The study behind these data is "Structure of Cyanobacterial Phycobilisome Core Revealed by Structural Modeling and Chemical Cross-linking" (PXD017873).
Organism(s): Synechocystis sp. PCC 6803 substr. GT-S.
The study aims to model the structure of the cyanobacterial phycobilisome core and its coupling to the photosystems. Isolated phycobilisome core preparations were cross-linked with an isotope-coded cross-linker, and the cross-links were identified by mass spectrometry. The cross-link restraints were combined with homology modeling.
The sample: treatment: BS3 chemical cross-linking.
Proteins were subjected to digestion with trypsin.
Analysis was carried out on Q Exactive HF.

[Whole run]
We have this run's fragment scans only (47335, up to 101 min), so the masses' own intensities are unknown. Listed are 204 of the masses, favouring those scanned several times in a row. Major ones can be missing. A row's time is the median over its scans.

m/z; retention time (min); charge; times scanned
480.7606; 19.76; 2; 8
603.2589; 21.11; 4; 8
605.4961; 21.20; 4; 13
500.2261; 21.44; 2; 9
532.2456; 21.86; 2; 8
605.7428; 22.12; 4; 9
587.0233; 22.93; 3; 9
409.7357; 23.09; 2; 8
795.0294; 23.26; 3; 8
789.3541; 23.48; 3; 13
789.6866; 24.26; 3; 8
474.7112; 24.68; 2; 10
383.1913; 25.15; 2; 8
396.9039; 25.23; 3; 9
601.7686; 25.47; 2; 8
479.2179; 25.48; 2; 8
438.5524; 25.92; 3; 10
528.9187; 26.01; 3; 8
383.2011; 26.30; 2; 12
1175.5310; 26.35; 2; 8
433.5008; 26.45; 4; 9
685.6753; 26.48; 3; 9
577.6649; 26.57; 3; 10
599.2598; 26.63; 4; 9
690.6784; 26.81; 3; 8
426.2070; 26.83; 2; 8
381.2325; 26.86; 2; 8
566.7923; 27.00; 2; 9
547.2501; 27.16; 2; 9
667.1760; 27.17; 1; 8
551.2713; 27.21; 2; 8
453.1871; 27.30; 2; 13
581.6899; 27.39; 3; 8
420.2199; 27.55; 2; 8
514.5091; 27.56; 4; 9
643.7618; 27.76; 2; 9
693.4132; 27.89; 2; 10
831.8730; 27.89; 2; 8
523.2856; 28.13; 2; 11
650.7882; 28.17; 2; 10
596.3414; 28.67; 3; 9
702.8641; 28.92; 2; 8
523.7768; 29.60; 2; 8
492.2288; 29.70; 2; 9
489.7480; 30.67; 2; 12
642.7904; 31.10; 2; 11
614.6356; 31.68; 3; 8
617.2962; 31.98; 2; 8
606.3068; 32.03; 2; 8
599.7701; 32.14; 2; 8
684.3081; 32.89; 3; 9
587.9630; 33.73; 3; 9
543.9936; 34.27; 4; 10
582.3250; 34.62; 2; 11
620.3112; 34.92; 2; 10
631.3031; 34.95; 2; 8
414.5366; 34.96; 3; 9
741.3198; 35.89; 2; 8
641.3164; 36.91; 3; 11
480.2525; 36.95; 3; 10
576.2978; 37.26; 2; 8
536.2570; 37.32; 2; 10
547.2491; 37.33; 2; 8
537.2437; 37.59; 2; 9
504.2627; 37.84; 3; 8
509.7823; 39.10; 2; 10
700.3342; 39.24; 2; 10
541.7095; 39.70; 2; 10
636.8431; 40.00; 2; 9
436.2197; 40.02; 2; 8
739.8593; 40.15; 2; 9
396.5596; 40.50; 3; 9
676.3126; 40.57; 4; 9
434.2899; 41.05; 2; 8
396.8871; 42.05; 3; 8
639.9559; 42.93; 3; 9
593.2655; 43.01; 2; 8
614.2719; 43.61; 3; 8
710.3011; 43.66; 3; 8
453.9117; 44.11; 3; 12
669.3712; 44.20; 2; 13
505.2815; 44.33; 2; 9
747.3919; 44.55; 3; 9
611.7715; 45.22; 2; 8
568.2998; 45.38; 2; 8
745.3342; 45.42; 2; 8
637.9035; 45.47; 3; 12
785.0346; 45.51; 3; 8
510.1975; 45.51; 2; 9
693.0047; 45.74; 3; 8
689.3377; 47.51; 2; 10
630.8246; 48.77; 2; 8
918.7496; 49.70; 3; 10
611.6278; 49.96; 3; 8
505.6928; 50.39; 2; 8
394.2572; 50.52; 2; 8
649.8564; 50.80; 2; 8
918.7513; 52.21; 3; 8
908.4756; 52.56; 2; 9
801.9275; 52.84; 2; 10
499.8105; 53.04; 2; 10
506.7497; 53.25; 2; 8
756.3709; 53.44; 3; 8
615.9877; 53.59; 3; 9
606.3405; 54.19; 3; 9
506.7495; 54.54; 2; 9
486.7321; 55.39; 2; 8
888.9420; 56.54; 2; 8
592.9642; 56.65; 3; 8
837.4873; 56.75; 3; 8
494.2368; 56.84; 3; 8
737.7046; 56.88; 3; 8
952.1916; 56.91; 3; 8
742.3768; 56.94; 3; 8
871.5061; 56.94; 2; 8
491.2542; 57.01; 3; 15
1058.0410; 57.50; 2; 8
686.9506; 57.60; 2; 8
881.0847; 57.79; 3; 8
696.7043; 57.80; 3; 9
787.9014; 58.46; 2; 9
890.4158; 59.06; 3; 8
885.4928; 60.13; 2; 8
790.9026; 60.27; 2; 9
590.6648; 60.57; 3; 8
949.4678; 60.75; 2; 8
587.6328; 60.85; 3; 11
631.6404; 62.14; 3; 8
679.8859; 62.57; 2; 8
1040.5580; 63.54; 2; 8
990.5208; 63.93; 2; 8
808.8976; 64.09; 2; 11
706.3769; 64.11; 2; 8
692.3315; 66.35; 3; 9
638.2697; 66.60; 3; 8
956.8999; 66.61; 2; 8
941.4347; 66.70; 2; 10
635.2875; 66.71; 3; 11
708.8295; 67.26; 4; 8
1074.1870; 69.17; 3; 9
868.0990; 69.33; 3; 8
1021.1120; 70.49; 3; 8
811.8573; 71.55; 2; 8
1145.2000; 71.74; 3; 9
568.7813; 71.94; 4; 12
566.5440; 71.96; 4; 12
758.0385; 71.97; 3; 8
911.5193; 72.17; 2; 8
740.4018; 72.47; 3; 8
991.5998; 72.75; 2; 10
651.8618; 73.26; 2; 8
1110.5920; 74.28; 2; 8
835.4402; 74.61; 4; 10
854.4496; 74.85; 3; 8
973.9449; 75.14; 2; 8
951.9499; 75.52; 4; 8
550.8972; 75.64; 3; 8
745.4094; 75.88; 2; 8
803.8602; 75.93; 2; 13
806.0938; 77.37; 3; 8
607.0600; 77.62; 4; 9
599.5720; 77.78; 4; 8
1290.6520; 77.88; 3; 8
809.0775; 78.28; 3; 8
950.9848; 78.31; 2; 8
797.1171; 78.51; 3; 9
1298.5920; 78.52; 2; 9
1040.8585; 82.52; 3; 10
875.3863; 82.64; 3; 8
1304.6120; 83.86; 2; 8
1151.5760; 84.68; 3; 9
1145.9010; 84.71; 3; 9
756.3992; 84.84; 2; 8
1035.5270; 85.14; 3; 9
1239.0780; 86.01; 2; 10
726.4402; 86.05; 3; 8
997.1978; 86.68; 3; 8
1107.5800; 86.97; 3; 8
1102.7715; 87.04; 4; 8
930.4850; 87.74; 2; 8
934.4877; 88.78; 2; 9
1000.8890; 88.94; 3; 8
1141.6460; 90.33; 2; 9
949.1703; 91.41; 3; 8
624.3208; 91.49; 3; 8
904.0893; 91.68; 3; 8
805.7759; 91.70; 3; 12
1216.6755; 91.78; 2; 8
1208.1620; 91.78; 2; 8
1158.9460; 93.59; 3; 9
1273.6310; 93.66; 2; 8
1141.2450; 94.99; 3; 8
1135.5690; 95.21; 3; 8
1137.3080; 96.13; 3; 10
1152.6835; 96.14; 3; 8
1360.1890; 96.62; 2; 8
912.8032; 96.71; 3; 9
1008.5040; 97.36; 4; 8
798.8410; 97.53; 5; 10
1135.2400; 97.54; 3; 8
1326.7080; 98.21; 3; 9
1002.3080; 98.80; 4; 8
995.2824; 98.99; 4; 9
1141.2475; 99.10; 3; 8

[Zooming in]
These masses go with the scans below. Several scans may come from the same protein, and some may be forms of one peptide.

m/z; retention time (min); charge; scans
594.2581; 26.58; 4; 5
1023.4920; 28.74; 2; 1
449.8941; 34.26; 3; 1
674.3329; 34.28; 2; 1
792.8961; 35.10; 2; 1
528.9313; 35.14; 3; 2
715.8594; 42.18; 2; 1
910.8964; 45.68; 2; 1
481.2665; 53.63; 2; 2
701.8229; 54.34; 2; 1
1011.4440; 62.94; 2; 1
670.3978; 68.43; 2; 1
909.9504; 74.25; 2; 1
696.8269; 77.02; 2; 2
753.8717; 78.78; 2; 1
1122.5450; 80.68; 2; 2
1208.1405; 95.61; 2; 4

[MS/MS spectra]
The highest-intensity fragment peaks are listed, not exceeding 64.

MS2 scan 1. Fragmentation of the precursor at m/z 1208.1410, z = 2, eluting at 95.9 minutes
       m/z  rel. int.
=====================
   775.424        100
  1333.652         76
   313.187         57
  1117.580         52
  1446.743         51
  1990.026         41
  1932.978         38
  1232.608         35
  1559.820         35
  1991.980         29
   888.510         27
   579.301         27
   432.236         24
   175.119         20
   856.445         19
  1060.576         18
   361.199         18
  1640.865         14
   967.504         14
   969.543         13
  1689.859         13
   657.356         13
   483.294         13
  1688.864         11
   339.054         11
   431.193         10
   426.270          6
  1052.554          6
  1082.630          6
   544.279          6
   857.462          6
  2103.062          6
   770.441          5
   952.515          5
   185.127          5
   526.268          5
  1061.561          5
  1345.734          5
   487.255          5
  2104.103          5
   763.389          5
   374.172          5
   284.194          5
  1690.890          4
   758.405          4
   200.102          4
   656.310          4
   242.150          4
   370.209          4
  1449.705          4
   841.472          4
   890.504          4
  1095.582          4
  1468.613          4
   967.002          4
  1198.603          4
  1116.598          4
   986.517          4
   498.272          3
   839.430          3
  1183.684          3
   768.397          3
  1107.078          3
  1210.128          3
What it could be:
* IAQLGPFELLTDGGDIPVFAWR: 99%
From: Glutamate decarboxylase (gad, P73043)
Fragment assignments: 175.119: y1, 361.199: y2, 432.236: y3, 579.301: y4, 775.424: y6, 888.510: y7, 1117.580: y10, 1232.608: y11, 1333.652: y12, 1446.743: y13, 1559.820: y14, 1688.864: y15, 1932.978: y17, 967.002: y17^2, 1990.026: y18, 2103.062: y19, 185.127: b2, 313.187: b3, 426.270: b4, 483.294: b5, 856.445: b8, 969.543: b9, 1082.630: b10, 1183.684: b11, 1640.865: b16, 758.405: y6-NH3, 986.517: y8-NH3, 1107.078: y20-H2O^2, 839.430: b8-NH3, 952.515: b9-NH3, 200.102: internal AQ, 242.150: internal QL, 370.209: internal AQLG, 374.172: internal PFE, 431.193: internal GPFE, 487.255: internal PFEL, 1689.859: y15 iso1

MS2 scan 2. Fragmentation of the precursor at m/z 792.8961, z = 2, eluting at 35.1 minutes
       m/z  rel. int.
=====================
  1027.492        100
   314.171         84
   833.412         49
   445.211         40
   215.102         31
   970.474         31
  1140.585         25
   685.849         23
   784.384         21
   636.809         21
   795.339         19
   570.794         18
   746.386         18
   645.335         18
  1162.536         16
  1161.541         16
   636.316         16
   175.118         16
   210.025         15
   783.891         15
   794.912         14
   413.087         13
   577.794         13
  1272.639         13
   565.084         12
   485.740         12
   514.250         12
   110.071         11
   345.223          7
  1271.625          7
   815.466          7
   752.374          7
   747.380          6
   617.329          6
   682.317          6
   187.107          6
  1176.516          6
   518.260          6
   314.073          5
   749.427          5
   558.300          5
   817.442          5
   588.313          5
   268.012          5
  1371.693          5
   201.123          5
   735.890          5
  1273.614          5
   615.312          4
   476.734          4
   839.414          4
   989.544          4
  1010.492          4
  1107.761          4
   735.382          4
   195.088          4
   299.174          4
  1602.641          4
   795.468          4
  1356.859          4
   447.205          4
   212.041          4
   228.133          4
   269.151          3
What it could be:
* DVVMIGHSTGGGEVAR: 99%
From: Non-heme chloroperoxidase (sll5080, Q6ZEQ0)
Fragment assignments: 175.118: y1, 345.223: y3, 588.313: y6, 645.335: y7, 746.386: y8, 833.412: y9, 970.474: y10, 485.740: y10^2, 1027.492: y11, 514.250: y11^2, 1140.585: y12, 570.794: y12^2, 1271.625: y13, 636.316: y13^2, 685.849: y14^2, 735.382: y15^2, 215.102: b2, 314.171: b3, 445.211: b4, 558.300: b5, 615.312: b6, 752.374: b7, 839.414: b8, 476.734: y10-H2O^2, 187.107: a2, 783.891: p-H2O^2, 784.384: p-NH3^2, 195.088: internal GH, 110.071: H immonium, 735.890: y15^2 iso1

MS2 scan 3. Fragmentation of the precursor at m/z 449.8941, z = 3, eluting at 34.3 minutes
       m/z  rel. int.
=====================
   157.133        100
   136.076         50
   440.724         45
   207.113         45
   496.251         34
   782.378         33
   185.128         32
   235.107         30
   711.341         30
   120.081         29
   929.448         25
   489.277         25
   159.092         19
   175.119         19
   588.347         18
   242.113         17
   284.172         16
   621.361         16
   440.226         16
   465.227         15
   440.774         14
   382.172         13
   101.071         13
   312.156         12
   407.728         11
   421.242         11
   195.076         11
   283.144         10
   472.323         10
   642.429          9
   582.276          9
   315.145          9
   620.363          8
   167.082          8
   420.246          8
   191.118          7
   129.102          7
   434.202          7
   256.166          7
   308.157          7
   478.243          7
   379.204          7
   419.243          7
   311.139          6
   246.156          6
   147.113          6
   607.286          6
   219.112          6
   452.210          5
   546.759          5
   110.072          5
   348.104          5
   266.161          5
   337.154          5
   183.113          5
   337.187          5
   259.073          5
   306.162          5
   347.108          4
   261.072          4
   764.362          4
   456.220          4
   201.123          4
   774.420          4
What it could be:
* AIAYFASQPDHK: 99%
From: Glutamate decarboxylase (gad, P73043)
Fragment assignments: 147.113: y1, 284.172: y2, 496.251: y4, 711.341: y6, 782.378: y7, 929.448: y8, 465.227: y8^2, 546.759: y9^2, 582.276: y10^2, 185.128: b2, 256.166: b3, 129.102: y1-H2O, 266.161: y2-H2O, 382.172: y3-NH3, 478.243: y4-H2O, 607.286: y5-NH3, 764.362: y7-H2O, 456.220: y8-H2O^2, 157.133: a2, 191.118: internal FA-CO, 207.113: internal AY-CO, 219.112: internal FA, 235.107: internal AY, 283.144: internal YF-CO, 311.139: internal YF, 434.202: internal FASQ, 101.071: Q immonium, 110.072: H immonium, 120.081: F immonium, 136.076: Y immonium

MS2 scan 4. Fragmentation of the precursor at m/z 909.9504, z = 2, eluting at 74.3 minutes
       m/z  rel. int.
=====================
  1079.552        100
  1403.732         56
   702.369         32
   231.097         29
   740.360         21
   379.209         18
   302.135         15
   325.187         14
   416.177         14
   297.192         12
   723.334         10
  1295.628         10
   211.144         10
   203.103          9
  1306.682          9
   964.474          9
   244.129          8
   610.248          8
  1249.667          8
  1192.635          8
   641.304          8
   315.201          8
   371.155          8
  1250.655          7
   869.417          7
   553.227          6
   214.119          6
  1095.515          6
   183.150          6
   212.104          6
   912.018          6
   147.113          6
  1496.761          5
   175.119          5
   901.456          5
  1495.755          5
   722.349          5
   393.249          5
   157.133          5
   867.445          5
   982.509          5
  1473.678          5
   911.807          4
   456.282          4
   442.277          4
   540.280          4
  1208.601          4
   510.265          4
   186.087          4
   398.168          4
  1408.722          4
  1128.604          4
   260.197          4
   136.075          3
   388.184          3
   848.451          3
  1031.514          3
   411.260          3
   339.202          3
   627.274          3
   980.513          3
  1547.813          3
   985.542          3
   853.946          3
What it could be:
* TEANPGGLPIEVFDGFR: 99%
From: Non-heme chloroperoxidase (sll5080, Q6ZEQ0)
Fragment assignments: 175.119: y1, 379.209: y3, 641.304: y5, 869.417: y7, 540.280: y9^2, 1192.635: y10, 1249.667: y11, 1306.682: y12, 1403.732: y13, 702.369: y13^2, 231.097: b2, 302.135: b3, 416.177: b4, 627.274: b7, 740.360: b8, 398.168: b4-H2O, 553.227: b6-NH3, 610.248: b7-NH3, 722.349: b8-H2O, 723.334: b8-NH3, 203.103: a2, 388.184: a4, 186.087: internal AN, 212.104: internal NP, 325.187: internal PGGL
Probably mixed in: LPISLSLMFETGSQPAK (2+), giving 147.113: y1, 211.144: b2, 315.201: y3, 411.260: b4, 964.474: y9, 1095.515: y10, 1208.601: y11, 1295.628: y12, 1408.722: y13, 1495.755: y14

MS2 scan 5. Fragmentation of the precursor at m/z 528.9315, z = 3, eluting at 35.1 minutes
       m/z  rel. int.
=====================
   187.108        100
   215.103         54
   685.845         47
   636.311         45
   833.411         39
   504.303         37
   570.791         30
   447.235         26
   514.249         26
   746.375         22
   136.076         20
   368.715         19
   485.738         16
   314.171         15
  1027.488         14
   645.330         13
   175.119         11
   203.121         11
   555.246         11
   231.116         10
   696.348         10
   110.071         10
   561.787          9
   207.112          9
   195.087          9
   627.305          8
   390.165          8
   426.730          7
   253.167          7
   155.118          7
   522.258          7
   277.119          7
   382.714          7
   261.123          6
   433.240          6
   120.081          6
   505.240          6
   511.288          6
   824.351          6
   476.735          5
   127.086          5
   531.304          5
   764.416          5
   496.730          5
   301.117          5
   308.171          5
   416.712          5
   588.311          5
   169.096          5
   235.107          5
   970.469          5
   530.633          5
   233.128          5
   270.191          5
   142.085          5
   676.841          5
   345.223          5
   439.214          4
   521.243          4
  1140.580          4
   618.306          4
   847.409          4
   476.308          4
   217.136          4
The same neutral mass as scan 2, in a different charge state and at about the same time. The peaks in common include that scan's y10, y10^2, y11, y11^2, y12, y12^2, y13^2 and y14^2.
What it could be:
* DVVMIGHSTGGGEVAR: 99%
From: Non-heme chloroperoxidase (sll5080, Q6ZEQ0)
Fragment assignments: 175.119: y1, 345.223: y3, 588.311: y6, 645.330: y7, 746.375: y8, 833.411: y9, 970.469: y10, 485.738: y10^2, 1027.488: y11, 514.249: y11^2, 1140.580: y12, 570.791: y12^2, 636.311: y13^2, 685.845: y14^2, 215.103: b2, 314.171: b3, 476.735: y10-H2O^2, 505.240: y11-H2O^2, 561.787: y12-H2O^2, 627.305: y13-H2O^2, 676.841: y14-H2O^2, 187.108: a2, 195.087: internal GH, 203.121: internal VM-CO, 231.116: internal VM, 308.171: internal IGH, 439.214: internal MIGH, 110.071: H immonium

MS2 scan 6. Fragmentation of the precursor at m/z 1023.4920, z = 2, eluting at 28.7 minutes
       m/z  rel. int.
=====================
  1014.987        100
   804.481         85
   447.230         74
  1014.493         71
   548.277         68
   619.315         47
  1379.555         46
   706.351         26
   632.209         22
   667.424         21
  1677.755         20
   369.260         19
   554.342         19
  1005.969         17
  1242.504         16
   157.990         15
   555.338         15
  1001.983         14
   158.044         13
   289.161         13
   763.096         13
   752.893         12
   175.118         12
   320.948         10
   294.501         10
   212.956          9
What it could be:
* RVLGQLHGGPSSC[Trioxidation]SATGTNR: 80%
* something unlisted: 20%
From: Protease 1 (P15636, Achromobacter lyticus), a common contaminant, if the peptide is right
Fragment assignments: 175.118: y1, 289.161: y2, 447.230: y4, 548.277: y5, 619.315: y6, 706.351: y7, 1242.504: y13, 1379.555: y14, 369.260: b3, 554.342: b5, 667.424: b6, 804.481: b7, 1014.493: p-H2O^2, 1014.987: p-NH3^2

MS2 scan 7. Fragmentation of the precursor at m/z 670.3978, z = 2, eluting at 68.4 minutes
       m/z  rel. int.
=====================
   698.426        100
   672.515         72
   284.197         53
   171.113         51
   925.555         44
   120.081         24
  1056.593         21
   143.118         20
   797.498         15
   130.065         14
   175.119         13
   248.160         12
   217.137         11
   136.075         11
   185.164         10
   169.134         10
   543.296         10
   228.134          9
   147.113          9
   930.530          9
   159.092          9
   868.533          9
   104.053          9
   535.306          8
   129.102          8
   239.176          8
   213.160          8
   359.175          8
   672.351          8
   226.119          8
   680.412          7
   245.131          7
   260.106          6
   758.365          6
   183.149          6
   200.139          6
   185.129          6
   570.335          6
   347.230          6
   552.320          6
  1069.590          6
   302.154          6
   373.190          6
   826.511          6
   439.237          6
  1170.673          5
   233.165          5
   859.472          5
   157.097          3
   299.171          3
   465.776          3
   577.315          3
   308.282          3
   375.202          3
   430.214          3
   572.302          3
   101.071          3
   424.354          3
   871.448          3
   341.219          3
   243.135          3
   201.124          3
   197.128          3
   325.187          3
What it could be:
* AVLMGAVPPLMLK: 99%
From: Non-heme chloroperoxidase (sll5080, Q6ZEQ0)
Fragment assignments: 147.113: y1, 698.426: y6, 797.498: y7, 868.533: y8, 925.555: y9, 1056.593: y10, 171.113: b2, 284.197: b3, 543.296: b6, 129.102: y1-H2O, 143.118: a2, 169.134: internal VP-CO, 185.164: internal VL-CO, 197.128: internal VP, 213.160: internal VL, 217.137: internal LM-CO, 228.134: internal GAV, 245.131: internal LM, 260.106: internal MGA, 302.154: internal LMG, 325.187: internal GAVP, 359.175: internal MGAV, 373.190: internal LMGA, 439.237: internal PPLM, 552.320: internal PPLML, 104.053: M immonium

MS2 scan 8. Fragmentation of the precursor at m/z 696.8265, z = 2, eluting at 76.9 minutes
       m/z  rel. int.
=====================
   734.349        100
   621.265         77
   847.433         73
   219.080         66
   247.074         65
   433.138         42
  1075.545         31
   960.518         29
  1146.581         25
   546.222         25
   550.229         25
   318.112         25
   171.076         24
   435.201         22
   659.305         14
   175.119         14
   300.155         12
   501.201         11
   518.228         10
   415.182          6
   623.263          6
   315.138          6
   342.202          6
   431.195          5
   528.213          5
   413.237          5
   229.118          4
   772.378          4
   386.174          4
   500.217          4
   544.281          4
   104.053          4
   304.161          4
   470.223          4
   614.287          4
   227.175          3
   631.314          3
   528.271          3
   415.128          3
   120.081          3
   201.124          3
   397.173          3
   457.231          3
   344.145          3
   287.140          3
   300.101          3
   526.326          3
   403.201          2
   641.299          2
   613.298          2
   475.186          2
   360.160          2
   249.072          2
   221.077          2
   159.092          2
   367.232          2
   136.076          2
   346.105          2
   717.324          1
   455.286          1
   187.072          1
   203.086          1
What it could be:
* DMADLLLADMER: 99%
From: Glutamate decarboxylase (gad, P73043)
Fragment assignments: 175.119: y1, 304.161: y2, 435.201: y3, 550.229: y4, 621.265: y5, 734.349: y6, 847.433: y7, 960.518: y8, 1075.545: y9, 1146.581: y10, 247.074: b2, 318.112: b3, 433.138: b4, 546.222: b5, 659.305: b6, 717.324: y6-NH3, 300.101: b3-H2O, 415.128: b4-H2O, 528.213: b5-H2O, 641.299: b6-H2O, 219.080: a2, 518.228: a5, 631.314: a6, 187.072: internal AD, 201.124: internal DL-CO, 203.086: internal MA, 227.175: internal LL, 229.118: internal DL, 300.155: internal ADL, 342.202: internal DLL, 413.237: internal ADLL, 431.195: internal MADL, 455.286: internal DLLL, 104.053: M immonium

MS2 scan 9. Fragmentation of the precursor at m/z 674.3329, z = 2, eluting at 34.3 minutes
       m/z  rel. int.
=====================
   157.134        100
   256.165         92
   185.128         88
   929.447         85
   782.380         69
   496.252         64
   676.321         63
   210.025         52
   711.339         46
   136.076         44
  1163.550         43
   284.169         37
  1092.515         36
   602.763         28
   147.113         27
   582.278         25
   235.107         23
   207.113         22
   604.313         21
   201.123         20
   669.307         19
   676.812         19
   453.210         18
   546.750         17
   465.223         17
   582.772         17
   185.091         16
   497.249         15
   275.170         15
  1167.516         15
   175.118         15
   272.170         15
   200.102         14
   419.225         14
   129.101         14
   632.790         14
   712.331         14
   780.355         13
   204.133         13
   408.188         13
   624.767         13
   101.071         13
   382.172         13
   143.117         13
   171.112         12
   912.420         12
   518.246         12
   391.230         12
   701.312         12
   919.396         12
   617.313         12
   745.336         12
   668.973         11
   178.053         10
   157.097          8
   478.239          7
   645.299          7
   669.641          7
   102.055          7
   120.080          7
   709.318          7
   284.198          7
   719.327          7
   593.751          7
Same neutral mass as scan 3, at another charge and at about the same time. The peaks in common include scan 3's y2, y4, y6, y7, y8, y8^2, y9^2 and y10^2.
What it could be:
* AIAYFASQPDHK: 90%
From: Glutamate decarboxylase (gad, P73043)
Fragment assignments: 147.113: y1, 284.169: y2, 496.252: y4, 711.339: y6, 782.380: y7, 929.447: y8, 465.223: y8^2, 1092.515: y9, 546.750: y9^2, 1163.550: y10, 582.278: y10^2, 185.128: b2, 256.165: b3, 419.225: b4, 129.101: y1-H2O, 382.172: y3-NH3, 478.239: y4-H2O, 912.420: y8-NH3, 157.134: a2, 391.230: a4, 207.113: internal AY-CO, 235.107: internal AY, 453.210: internal AYFA, 101.071: Q immonium, 120.080: F immonium, 136.076: Y immonium

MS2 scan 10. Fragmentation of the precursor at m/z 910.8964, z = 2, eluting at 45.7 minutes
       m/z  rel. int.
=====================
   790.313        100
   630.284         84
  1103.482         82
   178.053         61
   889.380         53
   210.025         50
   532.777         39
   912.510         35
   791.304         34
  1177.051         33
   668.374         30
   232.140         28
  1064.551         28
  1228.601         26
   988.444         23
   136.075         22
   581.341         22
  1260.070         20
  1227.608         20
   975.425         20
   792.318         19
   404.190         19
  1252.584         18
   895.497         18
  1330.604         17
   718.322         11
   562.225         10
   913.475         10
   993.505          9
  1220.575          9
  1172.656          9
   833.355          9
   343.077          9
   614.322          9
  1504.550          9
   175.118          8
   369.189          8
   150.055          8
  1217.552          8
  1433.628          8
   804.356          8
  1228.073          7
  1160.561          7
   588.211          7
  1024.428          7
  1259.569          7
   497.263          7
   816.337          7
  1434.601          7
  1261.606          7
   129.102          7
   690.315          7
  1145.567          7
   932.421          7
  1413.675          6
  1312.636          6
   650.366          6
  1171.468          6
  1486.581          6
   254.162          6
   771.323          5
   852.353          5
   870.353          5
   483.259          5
What it could be:
* VSGSC[Carbamidomethyl]NIDVVC[Carbamidomethyl]PEGDGR: 99%
From: Protease 1 (P15636, Achromobacter lyticus), a common contaminant
Fragment assignments: 175.118: y1, 232.140: y2, 404.190: y4, 630.284: y6, 790.313: y7, 889.380: y8, 988.444: y9, 1103.482: y10, 1330.604: y12, 718.322: b7, 833.355: b8, 932.421: b9, 852.353: y16-H2O^2, 588.211: b6-NH3

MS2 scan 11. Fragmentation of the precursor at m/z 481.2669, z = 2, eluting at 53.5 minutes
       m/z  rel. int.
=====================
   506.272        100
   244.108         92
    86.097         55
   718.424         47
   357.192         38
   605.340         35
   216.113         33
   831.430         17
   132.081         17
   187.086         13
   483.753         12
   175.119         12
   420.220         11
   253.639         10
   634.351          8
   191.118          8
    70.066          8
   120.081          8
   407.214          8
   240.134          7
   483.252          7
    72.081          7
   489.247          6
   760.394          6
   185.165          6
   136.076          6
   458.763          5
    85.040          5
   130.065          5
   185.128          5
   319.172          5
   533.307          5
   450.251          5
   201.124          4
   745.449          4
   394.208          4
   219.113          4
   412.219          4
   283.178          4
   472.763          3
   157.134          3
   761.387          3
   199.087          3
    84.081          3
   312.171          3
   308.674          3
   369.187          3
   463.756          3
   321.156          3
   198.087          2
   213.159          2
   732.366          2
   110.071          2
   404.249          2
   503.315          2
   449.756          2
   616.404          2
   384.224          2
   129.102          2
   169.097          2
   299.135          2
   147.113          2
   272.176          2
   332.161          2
What it could be:
* GWLVPAYR: 95%
From: Glutamate decarboxylase (gad, P73043)
Fragment assignments: 175.119: y1, 506.272: y4, 253.639: y4^2, 605.340: y5, 718.424: y6, 244.108: b2, 357.192: b3, 321.156: y2-NH3, 489.247: y4-NH3, 216.113: a2, 169.097: internal PA, 185.165: internal LV-CO, 213.159: internal LV, 332.161: internal PAY, 70.066: P immonium, 72.081: V immonium, 86.097: L/I immonium, 136.076: Y immonium

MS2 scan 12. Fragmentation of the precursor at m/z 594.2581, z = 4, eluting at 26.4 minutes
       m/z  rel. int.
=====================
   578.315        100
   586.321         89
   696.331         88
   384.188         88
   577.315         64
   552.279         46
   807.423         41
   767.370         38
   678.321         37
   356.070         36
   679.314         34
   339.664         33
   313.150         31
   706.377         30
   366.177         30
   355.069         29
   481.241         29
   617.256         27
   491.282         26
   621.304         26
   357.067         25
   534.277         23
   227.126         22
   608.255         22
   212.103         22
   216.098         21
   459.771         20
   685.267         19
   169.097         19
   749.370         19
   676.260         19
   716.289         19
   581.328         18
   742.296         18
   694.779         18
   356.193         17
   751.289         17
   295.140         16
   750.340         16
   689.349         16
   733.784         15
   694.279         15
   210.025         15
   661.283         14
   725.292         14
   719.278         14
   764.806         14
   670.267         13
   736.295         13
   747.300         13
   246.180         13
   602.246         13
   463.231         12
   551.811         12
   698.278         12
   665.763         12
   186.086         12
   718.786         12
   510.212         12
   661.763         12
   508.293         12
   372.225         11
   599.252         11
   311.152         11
What it could be:
* APNTPASGANGDGSMSQTQSGSTVK and an aluminium ion in place of three protons (+23.958 Da), position not fixed by the fragments: 90%
From: Protease 1 (P15636, Achromobacter lyticus), a common contaminant
Fragment assignments: 246.180: y2, 491.282: y5, 578.315: y6, 706.377: y7, 807.423: y8, 169.097: b2, 384.188: b4, 481.241: b5, 552.279: b6, 696.331: b8, 767.370: b9, 689.349: y7-NH3, 366.177: b4-H2O, 463.231: b5-H2O, 621.304: b7-H2O, 678.321: b8-H2O, 750.340: b9-NH3, 356.193: a4, 186.086: internal AN, 212.103: internal PN, 216.098: internal NT, 295.140: internal PNT-H2O, 313.150: internal PNT

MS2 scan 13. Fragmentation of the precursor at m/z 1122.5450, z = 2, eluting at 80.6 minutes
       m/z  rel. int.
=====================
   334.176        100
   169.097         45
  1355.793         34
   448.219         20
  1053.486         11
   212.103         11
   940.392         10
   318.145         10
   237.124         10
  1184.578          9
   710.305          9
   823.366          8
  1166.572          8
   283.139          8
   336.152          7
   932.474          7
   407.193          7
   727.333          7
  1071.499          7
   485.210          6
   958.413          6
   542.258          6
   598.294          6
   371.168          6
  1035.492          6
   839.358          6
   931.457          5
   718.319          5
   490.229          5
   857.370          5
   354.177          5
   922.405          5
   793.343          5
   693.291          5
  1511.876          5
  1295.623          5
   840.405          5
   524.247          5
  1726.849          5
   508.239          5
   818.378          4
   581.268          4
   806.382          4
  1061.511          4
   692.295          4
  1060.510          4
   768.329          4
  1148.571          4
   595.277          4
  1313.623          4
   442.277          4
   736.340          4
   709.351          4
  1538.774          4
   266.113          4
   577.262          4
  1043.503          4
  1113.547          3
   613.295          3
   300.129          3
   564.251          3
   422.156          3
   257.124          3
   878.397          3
What it could be:
* ATYATSDFTLLELNNAANPAF: 99%
From: Protease 1 (P15636, Achromobacter lyticus), a common contaminant
Fragment assignments: 237.124: y2, 334.176: y3, 448.219: y4, 818.378: y8, 931.457: y9, 1060.510: y10, 336.152: b3, 407.193: b4, 508.239: b5, 595.277: b6, 710.305: b7, 857.370: b8, 958.413: b9, 1071.499: b10, 1184.578: b11, 1313.623: b12, 318.145: b3-H2O, 490.229: b5-H2O, 577.262: b6-H2O, 692.295: b7-H2O, 839.358: b8-H2O, 940.392: b9-H2O, 1053.486: b10-H2O, 1166.572: b11-H2O, 1295.623: b12-H2O, 1043.503: a10, 1113.547: p-H2O^2, 169.097: internal PA, 212.103: internal NP, 257.124: internal NAA, 283.139: internal ANP, 300.129: internal NNA, 354.177: internal AANP, 371.168: internal NNAA, 1061.511: y10 iso1

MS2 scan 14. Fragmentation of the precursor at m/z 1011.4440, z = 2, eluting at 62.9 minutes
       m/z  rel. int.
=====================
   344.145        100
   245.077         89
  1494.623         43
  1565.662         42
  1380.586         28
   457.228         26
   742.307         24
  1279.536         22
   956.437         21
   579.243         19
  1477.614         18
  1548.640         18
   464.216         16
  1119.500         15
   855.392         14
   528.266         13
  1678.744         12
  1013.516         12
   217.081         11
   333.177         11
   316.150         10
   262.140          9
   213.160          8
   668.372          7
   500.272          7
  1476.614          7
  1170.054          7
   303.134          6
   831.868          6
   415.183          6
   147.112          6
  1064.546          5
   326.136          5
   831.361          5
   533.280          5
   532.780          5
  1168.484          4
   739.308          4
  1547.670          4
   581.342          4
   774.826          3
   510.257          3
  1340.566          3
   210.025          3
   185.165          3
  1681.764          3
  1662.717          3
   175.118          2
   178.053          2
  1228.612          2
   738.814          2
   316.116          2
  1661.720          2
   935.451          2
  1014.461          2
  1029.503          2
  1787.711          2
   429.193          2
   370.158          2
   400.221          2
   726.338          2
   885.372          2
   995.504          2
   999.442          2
What it could be:
* DEVLANTC[Carbamidomethyl]YTLYDMADK: 99%
From: Glutamate decarboxylase (gad, P73043)
Fragment assignments: 147.112: y1, 262.140: y2, 333.177: y3, 464.216: y4, 579.243: y5, 742.307: y6, 855.392: y7, 956.437: y8, 1119.500: y9, 1279.536: y10, 1380.586: y11, 1494.623: y12, 1565.662: y13, 1678.744: y14, 245.077: b2, 344.145: b3, 457.228: b4, 528.266: b5, 1476.614: y12-H2O, 738.814: y12-H2O^2, 739.308: y12-NH3^2, 1548.640: y13-NH3, 774.826: y13-NH3^2, 1661.720: y14-NH3, 831.361: y14-NH3^2, 326.136: b3-H2O, 510.257: b5-H2O, 885.372: b8-H2O, 217.081: a2, 316.150: a3, 500.272: a5, 185.165: internal VL-CO, 213.160: internal VL, 400.221: internal LANT, 831.868: y14-NH3^2 iso1, 1662.717: y14-NH3 iso1

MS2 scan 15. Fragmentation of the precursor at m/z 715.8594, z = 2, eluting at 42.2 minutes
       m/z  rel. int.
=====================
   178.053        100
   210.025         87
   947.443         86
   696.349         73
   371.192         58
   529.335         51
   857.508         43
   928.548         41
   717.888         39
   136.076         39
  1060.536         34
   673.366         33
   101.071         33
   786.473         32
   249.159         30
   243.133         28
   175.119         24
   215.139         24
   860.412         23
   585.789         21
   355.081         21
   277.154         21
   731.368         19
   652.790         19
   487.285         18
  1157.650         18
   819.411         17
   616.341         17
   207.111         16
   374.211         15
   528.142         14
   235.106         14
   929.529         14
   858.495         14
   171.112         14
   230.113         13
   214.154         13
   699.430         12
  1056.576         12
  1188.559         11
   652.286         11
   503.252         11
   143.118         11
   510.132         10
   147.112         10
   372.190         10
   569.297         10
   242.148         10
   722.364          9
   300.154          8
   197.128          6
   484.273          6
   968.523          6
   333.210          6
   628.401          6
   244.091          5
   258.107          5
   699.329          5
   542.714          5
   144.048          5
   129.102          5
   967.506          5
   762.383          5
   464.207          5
What it could be:
* LEQISEDLEAQR: 99%
From: Thylakoid membrane protein ssr2422 (ssr2422, P73517)
Fragment assignments: 175.119: y1, 374.211: y3, 503.252: y4, 616.341: y5, 731.368: y6, 860.412: y7, 947.443: y8, 1060.536: y9, 243.133: b2, 371.192: b3, 484.273: b4, 585.789: y10-H2O^2, 215.139: a2, 101.071: Q immonium

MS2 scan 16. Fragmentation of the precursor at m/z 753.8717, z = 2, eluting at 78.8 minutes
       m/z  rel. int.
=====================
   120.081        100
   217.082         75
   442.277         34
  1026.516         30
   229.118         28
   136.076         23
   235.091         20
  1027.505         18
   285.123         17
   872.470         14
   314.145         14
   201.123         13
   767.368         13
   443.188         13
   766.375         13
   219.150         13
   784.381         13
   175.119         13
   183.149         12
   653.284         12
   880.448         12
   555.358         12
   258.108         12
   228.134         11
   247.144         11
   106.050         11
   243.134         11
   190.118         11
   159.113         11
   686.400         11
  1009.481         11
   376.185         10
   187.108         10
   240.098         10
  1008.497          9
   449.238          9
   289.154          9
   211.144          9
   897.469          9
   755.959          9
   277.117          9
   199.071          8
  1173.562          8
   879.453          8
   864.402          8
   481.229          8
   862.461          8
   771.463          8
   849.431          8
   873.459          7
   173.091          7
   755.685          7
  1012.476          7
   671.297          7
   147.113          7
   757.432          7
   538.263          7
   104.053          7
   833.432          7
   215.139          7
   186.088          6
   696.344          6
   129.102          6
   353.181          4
What it could be:
* EQLNADLLEFVES: 99%
From: Non-heme chloroperoxidase (sll5080, Q6ZEQ0)
Fragment assignments: 106.050: y1, 235.091: y2, 481.229: y4, 258.108: b2, 671.297: b6, 784.381: b7, 897.469: b8, 1026.516: b9, 1173.562: b10, 217.082: y2-H2O, 240.098: b2-H2O, 353.181: b3-H2O, 538.263: b5-H2O, 653.284: b6-H2O, 766.375: b7-H2O, 767.368: b7-NH3, 879.453: b8-H2O, 880.448: b8-NH3, 1008.497: b9-H2O, 1009.481: b9-NH3, 186.088: internal NA, 201.123: internal DL-CO, 215.139: internal LE-CO, 219.150: internal FV-CO, 228.134: internal LN, 229.118: internal DL, 243.134: internal LE, 247.144: internal FV, 277.117: internal EF, 376.185: internal EFV, 120.081: F immonium

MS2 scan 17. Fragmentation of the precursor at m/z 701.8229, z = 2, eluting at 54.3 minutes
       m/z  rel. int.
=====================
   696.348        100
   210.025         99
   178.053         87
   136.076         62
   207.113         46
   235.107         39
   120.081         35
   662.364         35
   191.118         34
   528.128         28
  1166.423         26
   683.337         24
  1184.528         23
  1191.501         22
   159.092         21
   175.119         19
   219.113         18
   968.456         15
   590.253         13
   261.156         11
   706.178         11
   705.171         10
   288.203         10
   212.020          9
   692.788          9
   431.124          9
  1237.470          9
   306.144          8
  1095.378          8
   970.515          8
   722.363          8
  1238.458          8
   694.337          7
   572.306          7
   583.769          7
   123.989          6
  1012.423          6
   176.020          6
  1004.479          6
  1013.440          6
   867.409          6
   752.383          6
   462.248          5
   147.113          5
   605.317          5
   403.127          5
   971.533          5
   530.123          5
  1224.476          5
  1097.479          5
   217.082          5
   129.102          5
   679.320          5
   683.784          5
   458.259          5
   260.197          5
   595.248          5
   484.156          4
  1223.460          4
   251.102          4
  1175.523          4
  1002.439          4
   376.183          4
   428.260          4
What it could be:
* AFSETDFTEDLK: 99%
From: Non-heme chloroperoxidase (sll5080, Q6ZEQ0)
Fragment assignments: 147.113: y1, 260.197: y2, 605.317: y5, 752.383: y6, 867.409: y7, 968.456: y8, 1184.528: y10, 219.113: b2, 306.144: b3, 129.102: y1-H2O, 583.769: y10-H2O^2, 191.118: a2, 120.081: F immonium

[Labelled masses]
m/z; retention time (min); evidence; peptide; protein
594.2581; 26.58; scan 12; APNTPASGANGDGSMSQTQSGSTVK with an aluminium ion in place of three protons (+23.958 Da); the site is not settled; Protease 1 (P15636) of Achromobacter lyticus, a contaminant
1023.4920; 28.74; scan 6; RVLGQLHGGPSSC[Trioxidation]SATGTNR (uncertain); Protease 1 (P15636) of Achromobacter lyticus, a contaminant, if the peptide is right
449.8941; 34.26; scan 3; AIAYFASQPDHK; gad
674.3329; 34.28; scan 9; AIAYFASQPDHK; gad
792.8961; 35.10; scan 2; DVVMIGHSTGGGEVAR; Non-heme chloroperoxidase (Q6ZEQ0)
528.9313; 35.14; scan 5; DVVMIGHSTGGGEVAR; Non-heme chloroperoxidase (Q6ZEQ0)
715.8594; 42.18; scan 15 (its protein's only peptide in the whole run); LEQISEDLEAQR; ssr2422 (rests on one peptide)
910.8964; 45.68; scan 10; VSGSC[Carbamidomethyl]NIDVVC[Carbamidomethyl]PEGDGR; Protease 1 (P15636) of Achromobacter lyticus, a contaminant
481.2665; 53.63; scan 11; GWLVPAYR; gad
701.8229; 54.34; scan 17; AFSETDFTEDLK; Non-heme chloroperoxidase (Q6ZEQ0)
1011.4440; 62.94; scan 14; DEVLANTC[Carbamidomethyl]YTLYDMADK; gad
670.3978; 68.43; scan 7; AVLMGAVPPLMLK; Non-heme chloroperoxidase (Q6ZEQ0)
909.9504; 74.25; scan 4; TEANPGGLPIEVFDGFR; Non-heme chloroperoxidase (Q6ZEQ0)
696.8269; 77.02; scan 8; DMADLLLADMER; gad
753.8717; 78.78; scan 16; EQLNADLLEFVES; Non-heme chloroperoxidase (Q6ZEQ0)
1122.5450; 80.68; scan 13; ATYATSDFTLLELNNAANPAF; Protease 1 (P15636) of Achromobacter lyticus, a contaminant
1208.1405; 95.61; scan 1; IAQLGPFELLTDGGDIPVFAWR; gad

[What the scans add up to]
- Scans 1, 3, 8, 9, 11 and 14: 5 peptides of Glutamate decarboxylase (gad, P73043). These scans cover residues 360-381, 384-400, 405-412 and 434-457 of its 467 residues.
- Scans 2, 4, 5, 7, 16 and 17: 5 peptides of Non-heme chloroperoxidase (sll5080, Q6ZEQ0). These scans cover residues 88-103, 116-145, 200-211 and 262-274 of its 274 residues.
- Scans 10, 12 and 13: 3 peptides of Protease 1 (P15636, Achromobacter lyticus), a common contaminant. These scans cover residues 207-223 and 287-332 of its 653 residues. Scan 6 may belong here too.